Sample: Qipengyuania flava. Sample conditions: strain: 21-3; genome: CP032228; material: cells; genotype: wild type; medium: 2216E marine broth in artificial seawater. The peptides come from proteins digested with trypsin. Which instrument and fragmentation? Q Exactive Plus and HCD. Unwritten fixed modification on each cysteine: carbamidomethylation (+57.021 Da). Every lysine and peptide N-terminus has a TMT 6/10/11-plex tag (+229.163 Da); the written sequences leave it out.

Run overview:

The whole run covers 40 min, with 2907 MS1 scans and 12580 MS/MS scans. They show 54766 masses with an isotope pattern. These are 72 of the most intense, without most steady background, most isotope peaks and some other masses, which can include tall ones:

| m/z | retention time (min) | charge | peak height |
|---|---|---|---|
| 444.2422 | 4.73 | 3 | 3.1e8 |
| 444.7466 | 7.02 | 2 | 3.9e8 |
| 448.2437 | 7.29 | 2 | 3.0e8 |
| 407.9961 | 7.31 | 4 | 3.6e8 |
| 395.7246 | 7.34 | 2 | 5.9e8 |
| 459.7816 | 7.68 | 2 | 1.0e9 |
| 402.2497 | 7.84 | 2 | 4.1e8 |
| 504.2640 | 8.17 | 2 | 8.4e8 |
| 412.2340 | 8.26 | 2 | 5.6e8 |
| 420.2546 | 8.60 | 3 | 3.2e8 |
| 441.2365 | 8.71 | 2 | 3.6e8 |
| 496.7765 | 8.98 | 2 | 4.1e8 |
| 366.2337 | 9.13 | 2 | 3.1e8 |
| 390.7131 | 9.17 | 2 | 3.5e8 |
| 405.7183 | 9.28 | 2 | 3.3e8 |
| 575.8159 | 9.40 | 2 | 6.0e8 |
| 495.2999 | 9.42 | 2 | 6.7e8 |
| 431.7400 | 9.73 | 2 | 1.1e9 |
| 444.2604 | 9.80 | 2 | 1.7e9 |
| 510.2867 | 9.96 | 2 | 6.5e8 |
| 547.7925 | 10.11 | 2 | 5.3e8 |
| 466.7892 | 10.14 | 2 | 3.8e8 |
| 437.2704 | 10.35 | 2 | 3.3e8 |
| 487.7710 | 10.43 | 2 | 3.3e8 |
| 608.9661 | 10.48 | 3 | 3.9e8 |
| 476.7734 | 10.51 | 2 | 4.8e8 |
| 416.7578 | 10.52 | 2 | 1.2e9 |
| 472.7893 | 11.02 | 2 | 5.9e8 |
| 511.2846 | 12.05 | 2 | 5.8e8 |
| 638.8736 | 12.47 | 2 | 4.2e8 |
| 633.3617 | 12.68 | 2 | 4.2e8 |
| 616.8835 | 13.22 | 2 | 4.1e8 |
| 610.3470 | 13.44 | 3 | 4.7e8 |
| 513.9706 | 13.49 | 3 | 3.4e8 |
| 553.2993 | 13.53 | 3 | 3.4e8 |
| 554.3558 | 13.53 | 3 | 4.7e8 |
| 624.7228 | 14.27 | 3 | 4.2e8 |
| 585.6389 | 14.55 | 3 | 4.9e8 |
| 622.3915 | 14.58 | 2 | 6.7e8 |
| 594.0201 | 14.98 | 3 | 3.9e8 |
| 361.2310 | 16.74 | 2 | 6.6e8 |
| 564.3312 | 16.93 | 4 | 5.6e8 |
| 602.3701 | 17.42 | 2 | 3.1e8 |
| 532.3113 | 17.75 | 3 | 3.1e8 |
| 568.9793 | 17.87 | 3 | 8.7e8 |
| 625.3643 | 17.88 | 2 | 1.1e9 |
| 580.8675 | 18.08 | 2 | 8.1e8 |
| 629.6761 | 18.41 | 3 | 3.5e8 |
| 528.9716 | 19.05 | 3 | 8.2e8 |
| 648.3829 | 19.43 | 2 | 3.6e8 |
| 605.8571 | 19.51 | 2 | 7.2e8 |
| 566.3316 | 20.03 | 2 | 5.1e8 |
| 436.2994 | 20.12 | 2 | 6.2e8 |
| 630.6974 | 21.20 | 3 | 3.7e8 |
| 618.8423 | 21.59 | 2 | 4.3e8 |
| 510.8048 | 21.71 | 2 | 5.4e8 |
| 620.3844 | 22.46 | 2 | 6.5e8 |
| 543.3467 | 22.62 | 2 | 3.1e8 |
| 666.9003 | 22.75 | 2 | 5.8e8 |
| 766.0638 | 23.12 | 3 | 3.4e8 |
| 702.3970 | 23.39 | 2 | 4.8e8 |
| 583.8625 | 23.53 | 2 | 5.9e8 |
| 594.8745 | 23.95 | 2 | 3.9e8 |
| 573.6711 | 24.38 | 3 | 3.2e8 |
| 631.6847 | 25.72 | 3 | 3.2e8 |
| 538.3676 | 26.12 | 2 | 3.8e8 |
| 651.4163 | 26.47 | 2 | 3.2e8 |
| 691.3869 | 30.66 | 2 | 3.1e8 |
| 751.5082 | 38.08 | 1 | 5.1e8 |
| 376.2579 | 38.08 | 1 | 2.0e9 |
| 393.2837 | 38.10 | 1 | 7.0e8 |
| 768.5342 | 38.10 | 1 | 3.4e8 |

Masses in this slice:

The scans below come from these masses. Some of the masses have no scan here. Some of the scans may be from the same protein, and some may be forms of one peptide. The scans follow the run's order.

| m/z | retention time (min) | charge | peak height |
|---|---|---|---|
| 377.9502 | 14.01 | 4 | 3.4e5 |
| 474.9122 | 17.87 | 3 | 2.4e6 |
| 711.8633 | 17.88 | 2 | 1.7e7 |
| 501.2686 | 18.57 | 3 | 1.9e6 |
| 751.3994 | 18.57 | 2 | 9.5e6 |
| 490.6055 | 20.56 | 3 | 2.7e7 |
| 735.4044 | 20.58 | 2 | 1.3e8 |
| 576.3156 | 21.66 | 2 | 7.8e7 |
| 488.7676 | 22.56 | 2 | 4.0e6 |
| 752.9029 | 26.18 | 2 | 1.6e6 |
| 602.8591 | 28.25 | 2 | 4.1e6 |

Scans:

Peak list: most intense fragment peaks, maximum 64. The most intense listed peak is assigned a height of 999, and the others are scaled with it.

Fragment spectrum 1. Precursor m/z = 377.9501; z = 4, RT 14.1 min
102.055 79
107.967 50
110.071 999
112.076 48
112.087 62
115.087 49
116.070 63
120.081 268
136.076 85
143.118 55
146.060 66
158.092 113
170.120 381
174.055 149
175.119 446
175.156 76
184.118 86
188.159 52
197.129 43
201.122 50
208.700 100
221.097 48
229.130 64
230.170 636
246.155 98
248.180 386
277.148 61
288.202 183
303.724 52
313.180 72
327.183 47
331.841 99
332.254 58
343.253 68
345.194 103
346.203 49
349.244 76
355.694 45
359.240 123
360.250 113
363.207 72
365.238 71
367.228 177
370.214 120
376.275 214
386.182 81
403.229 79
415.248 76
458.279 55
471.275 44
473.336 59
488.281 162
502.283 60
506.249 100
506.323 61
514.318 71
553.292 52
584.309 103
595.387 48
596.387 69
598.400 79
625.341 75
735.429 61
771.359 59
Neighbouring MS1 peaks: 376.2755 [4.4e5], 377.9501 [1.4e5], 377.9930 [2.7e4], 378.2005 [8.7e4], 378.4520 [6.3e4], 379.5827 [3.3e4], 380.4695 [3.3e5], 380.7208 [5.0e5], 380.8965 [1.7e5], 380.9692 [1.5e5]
Top candidate: HADW[Dioxidation]LHEIAR
Certainty: very likely, 90%
Interpreted peaks: [(175.119, "y1"), (246.155, "y2"), (359.240, "y3"), (488.281, "y4"), (625.341, "y5"), (367.228, "b1"), (184.118, "b1 2+"), (553.292, "b3"), (277.148, "b3 2+"), (771.359, "b4"), (386.182, "b4 2+"), (158.092, "y1-NH3"), (229.130, "y2-NH3"), (102.055, "imm(E)"), (110.071, "imm(H)"), (112.087, "imm(R-NH3)"), (230.170, "whole tag")]

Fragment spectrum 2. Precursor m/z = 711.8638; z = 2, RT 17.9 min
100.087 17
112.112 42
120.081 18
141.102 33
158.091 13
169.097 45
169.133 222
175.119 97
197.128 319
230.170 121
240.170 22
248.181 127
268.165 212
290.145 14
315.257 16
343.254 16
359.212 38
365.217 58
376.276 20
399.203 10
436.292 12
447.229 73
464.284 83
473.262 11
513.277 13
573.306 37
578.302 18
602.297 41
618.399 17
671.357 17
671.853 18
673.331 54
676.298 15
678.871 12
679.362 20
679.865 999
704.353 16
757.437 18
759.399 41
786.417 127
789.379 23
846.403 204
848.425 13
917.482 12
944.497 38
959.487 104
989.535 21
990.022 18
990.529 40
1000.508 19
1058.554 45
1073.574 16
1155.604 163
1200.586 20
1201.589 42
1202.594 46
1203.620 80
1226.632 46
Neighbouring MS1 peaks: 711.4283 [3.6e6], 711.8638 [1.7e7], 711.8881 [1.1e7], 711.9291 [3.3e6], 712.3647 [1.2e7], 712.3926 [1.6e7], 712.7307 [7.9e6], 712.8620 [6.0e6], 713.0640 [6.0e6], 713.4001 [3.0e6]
Top candidate: ENEALPAFM[Oxidation]R
Certainty: very likely, 90%
Interpreted peaks: [(175.119, "y1"), (359.212, "b1"), (602.297, "b3"), (673.331, "b4"), (786.417, "b5"), (158.091, "y1-NH3"), (757.437, "y7-CH4SO"), (679.865, "p-CH4SO 2+"), (120.081, "imm(F)"), (230.170, "whole tag")]

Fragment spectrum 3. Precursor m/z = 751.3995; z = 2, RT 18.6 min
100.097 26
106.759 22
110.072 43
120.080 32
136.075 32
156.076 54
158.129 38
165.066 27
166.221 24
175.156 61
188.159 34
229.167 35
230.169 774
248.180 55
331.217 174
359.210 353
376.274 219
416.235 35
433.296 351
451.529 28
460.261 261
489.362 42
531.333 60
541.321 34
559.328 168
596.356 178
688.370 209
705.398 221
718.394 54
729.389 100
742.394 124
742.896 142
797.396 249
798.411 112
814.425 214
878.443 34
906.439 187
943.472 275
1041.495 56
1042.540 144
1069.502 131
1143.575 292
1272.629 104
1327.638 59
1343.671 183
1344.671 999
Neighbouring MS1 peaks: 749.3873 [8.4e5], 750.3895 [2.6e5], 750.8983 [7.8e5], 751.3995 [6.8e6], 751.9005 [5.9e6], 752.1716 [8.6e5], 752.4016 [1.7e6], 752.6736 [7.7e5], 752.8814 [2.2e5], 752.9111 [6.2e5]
Top candidate: ETVEW[Dioxidation]YGK
Certainty: very likely, 90%
Interpreted peaks: [(376.274, "y1"), (433.296, "y2"), (596.356, "y3"), (814.425, "y4"), (943.472, "y5"), (1042.540, "y6"), (1143.575, "y7"), (359.210, "b1"), (460.261, "b2"), (559.328, "b3"), (688.370, "b4"), (906.439, "b5"), (1069.502, "b6"), (797.396, "y4-NH3"), (541.321, "b3-H2O"), (331.217, "a1"), (531.333, "a3"), (878.443, "a5"), (742.394, "p-H2O 2+"), (136.075, "imm(Y)"), (230.169, "whole tag"), (742.896, "p-H2O 2+ M+1")]

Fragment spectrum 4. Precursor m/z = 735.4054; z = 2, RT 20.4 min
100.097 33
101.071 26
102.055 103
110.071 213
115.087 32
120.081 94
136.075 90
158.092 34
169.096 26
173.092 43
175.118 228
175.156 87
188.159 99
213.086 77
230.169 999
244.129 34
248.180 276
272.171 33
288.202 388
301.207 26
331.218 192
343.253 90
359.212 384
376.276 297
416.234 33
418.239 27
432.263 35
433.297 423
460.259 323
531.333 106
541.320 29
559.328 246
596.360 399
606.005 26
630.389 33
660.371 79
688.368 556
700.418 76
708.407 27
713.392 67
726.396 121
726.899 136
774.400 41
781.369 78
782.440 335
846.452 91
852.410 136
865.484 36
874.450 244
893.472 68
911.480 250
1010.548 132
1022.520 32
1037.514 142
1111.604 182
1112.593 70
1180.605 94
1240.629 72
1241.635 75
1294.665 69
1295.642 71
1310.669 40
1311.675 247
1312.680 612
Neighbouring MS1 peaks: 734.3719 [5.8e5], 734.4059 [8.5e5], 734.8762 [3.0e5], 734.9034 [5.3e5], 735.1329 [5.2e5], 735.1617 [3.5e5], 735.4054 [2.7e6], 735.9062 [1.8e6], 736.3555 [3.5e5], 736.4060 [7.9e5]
Compared with scan 3, the neutral mass is about 31.99 Da lighter. Shared peaks include scan 3's b1, b2, b3, b4, y1, y2 and y3. Moved by the same mass: that scan's b5 to 874.450, b6 to 1037.514, y4 to 782.440, y5 to 911.480, y6 to 1010.548.
Top candidate: ETVEWYGK
Certainty: near certain, 99%
Interpreted peaks: [(376.276, "y1"), (433.297, "y2"), (596.360, "y3"), (782.440, "y4"), (911.480, "y5"), (1010.548, "y6"), (1111.604, "y7"), (359.212, "b1"), (460.259, "b2"), (559.328, "b3"), (688.368, "b4"), (874.450, "b5"), (1037.514, "b6"), (893.472, "y5-H2O"), (541.320, "b3-H2O"), (331.218, "a1"), (432.263, "a2"), (531.333, "a3"), (660.371, "a4"), (846.452, "a5"), (726.396, "p-H2O 2+"), (726.899, "p-NH3 2+"), (102.055, "imm(E)"), (136.075, "imm(Y)"), (230.169, "whole tag")]

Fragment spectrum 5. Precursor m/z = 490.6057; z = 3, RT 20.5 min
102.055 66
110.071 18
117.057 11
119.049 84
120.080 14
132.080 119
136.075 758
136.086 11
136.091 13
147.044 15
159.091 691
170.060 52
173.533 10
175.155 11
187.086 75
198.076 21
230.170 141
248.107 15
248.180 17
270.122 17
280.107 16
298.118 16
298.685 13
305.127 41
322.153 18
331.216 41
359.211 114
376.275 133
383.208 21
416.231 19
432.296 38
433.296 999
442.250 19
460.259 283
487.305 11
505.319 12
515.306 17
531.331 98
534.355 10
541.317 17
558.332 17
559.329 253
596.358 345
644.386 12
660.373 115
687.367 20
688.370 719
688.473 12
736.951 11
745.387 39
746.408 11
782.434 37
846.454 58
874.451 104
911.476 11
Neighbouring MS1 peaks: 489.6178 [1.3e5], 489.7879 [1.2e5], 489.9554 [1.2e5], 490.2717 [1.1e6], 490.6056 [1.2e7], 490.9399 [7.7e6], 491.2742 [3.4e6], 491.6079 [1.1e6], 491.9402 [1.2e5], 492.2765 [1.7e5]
Same neutral mass as scan 4, in a different charge state and at about the same time. The peaks in common include scan 4's b3, b4, b5, y1, y2, y3, y4 and y5.
Top candidate: ETVEWYGK
Certainty: near certain, 99%
Interpreted peaks: [(376.275, "y1"), (433.296, "y2"), (596.358, "y3"), (298.685, "y3 2+"), (782.434, "y4"), (911.476, "y5"), (359.211, "b1"), (460.259, "b2"), (559.329, "b3"), (688.370, "b4"), (874.451, "b5"), (383.208, "y4-NH3 2+"), (442.250, "b2-H2O"), (541.317, "b3-H2O"), (331.216, "a1"), (531.331, "a3"), (660.373, "a4"), (846.454, "a5"), (102.055, "imm(E)"), (136.075, "imm(Y)"), (159.091, "imm(W)"), (230.170, "whole tag")]

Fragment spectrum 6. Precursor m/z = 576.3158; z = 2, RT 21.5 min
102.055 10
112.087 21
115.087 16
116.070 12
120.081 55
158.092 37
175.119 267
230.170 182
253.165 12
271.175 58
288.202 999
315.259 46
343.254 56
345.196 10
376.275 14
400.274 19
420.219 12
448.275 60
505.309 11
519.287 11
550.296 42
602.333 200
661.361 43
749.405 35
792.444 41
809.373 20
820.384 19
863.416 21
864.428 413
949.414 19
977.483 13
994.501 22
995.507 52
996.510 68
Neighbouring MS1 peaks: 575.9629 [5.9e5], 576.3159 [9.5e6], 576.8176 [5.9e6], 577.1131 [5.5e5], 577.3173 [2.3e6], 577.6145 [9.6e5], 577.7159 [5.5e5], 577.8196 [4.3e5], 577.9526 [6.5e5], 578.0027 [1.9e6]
Top candidate: LGSDFDIR
Certainty: near certain, 99%
Interpreted peaks: [(175.119, "y1"), (288.202, "y2"), (550.296, "y4"), (809.373, "y7"), (343.254, "b1"), (400.274, "b2"), (602.333, "b4"), (749.405, "b5"), (864.428, "b6"), (158.092, "y1-NH3"), (271.175, "y2-NH3"), (315.259, "a1"), (112.087, "imm(R-NH3)"), (120.081, "imm(F)"), (230.170, "whole tag")]

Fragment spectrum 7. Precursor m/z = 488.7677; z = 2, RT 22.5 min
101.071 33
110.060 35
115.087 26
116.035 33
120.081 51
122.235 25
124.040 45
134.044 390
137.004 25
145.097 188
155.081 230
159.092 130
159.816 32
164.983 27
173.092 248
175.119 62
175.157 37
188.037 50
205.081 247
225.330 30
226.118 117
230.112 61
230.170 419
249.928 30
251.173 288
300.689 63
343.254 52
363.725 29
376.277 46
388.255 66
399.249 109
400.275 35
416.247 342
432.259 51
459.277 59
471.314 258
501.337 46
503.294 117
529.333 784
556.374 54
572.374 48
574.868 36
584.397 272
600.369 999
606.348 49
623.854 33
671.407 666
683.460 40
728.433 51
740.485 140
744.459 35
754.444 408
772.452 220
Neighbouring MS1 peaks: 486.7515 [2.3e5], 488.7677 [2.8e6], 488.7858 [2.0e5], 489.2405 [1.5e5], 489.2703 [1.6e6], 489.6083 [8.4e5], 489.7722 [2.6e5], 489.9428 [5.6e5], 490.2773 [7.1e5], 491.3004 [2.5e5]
Top candidate: WIAATAD
Certainty: near certain, 99%
Interpreted peaks: [(134.044, "y1"), (205.081, "y2"), (416.247, "b1"), (529.333, "b2"), (600.369, "b3"), (671.407, "b4"), (772.452, "b5"), (116.035, "y1-H2O"), (754.444, "b5-H2O"), (388.255, "a1"), (501.337, "a2"), (572.374, "a3"), (744.459, "a5"), (145.097, "int. AT-CO"), (155.081, "int. AT-H2O"), (173.092, "int. AT"), (159.092, "imm(W)"), (230.170, "whole tag")]

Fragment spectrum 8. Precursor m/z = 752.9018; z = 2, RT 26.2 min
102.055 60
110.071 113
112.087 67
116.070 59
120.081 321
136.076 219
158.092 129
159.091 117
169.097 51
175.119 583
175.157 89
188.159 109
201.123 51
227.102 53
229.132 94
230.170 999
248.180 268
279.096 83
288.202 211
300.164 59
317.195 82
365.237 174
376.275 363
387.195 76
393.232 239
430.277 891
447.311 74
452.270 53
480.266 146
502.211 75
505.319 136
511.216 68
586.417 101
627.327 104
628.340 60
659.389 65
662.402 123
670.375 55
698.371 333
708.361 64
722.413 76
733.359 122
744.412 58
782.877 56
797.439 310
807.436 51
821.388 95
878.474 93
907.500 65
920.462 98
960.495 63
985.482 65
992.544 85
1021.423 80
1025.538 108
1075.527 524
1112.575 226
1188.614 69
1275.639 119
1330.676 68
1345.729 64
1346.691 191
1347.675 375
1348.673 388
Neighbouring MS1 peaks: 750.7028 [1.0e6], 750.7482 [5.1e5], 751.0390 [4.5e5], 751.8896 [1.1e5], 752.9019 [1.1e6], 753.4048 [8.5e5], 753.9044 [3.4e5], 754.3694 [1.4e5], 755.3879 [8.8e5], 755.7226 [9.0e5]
Top candidate: YSFAVYDIAAR
Certainty: near certain, 99%
Interpreted peaks: [(175.119, "y1"), (317.195, "y3"), (430.277, "y4"), (708.361, "y6"), (807.436, "y7"), (878.474, "y8"), (1025.538, "y9"), (1112.575, "y10"), (393.232, "b1"), (480.266, "b2"), (627.327, "b3"), (698.371, "b4"), (797.439, "b5"), (960.495, "b6"), (1075.527, "b7"), (1188.614, "b8"), (1330.676, "b10"), (158.092, "y1-NH3"), (229.132, "y2-NH3"), (300.164, "y3-NH3"), (365.237, "a1"), (452.270, "a2"), (670.375, "a4"), (279.096, "int. YD"), (112.087, "imm(R-NH3)"), (120.081, "imm(F)"), (136.076, "imm(Y)"), (230.170, "whole tag")]

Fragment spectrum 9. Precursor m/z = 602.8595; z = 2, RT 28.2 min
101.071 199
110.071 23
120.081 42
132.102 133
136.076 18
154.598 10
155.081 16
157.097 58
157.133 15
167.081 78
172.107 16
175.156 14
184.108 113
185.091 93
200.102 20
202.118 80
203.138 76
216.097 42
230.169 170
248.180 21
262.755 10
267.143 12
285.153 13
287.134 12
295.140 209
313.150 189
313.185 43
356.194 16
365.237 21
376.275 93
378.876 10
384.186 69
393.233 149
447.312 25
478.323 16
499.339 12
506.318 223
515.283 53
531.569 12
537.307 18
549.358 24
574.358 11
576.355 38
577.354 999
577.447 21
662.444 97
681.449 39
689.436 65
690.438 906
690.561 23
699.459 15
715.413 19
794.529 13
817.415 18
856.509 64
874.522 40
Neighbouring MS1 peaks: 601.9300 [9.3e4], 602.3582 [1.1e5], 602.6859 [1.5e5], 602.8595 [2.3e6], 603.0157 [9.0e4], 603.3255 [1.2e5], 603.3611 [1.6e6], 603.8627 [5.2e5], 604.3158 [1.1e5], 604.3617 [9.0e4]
Top candidate: YIAIPSQAL
Certainty: near certain, 99%
Interpreted peaks: [(132.102, "y1"), (203.138, "y2"), (515.283, "y5"), (393.233, "b1"), (506.318, "b2"), (577.354, "b3"), (690.438, "b4"), (874.522, "b6"), (313.185, "y3-H2O"), (856.509, "b6-H2O"), (365.237, "a1"), (478.323, "a2"), (549.358, "a3"), (662.444, "a4"), (157.097, "int. PS-CO"), (167.081, "int. PS-H2O"), (172.107, "int. QA-CO"), (185.091, "int. PS"), (200.102, "int. QA"), (216.097, "int. SQ"), (287.134, "int. SQA"), (295.140, "int. PSQ-H2O"), (313.150, "int. PSQ"), (384.186, "int. PSQA"), (101.071, "imm(Q)"), (136.076, "imm(Y)"), (230.169, "whole tag")]

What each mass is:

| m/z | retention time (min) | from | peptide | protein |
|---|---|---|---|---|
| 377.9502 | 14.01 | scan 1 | HADW[Dioxidation]LHEIAR | VOC family protein (A0A222ETY7) |
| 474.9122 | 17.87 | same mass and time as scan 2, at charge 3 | ENEALPAFM[Oxidation]R | DUF885 domain-containing protein (A0A3T1CGI3) |
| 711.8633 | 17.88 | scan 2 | ENEALPAFM[Oxidation]R | DUF885 domain-containing protein (A0A3T1CGI3) |
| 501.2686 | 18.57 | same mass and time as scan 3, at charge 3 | ETVEW[Dioxidation]YGK | VOC family protein (A0A222ETY7) |
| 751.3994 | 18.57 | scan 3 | ETVEW[Dioxidation]YGK | VOC family protein (A0A222ETY7) |
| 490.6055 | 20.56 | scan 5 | ETVEWYGK | VOC family protein (A0A222ETY7) |
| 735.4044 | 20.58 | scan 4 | ETVEWYGK | VOC family protein (A0A222ETY7) |
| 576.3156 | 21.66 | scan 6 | LGSDFDIR | DUF885 domain-containing protein (A0A3T1CGI3) |
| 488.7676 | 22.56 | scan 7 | WIAATAD | DUF885 domain-containing protein (A0A3T1CGI3) |
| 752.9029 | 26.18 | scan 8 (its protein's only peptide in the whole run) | YSFAVYDIAAR | hisC (rests on one peptide) |
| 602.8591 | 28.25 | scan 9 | YIAIPSQAL | DUF885 domain-containing protein (A0A3T1CGI3) |

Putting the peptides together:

- Scans 1, 3, 4 and 5: 2 peptides of VOC family protein (D0Y83_11160, A0A222ETY7, Qipengyuania flava). These scans cover residues 26-33 and 175-184 of its 190 residues.
- Scans 2, 6, 7 and 9: 4 peptides of DUF885 domain-containing protein (EKJ_08850, A0A3T1CGI3, Qipengyuania flava). These scans cover residues 450-459, 542-550, 570-577 and 601-607 of its 607 residues.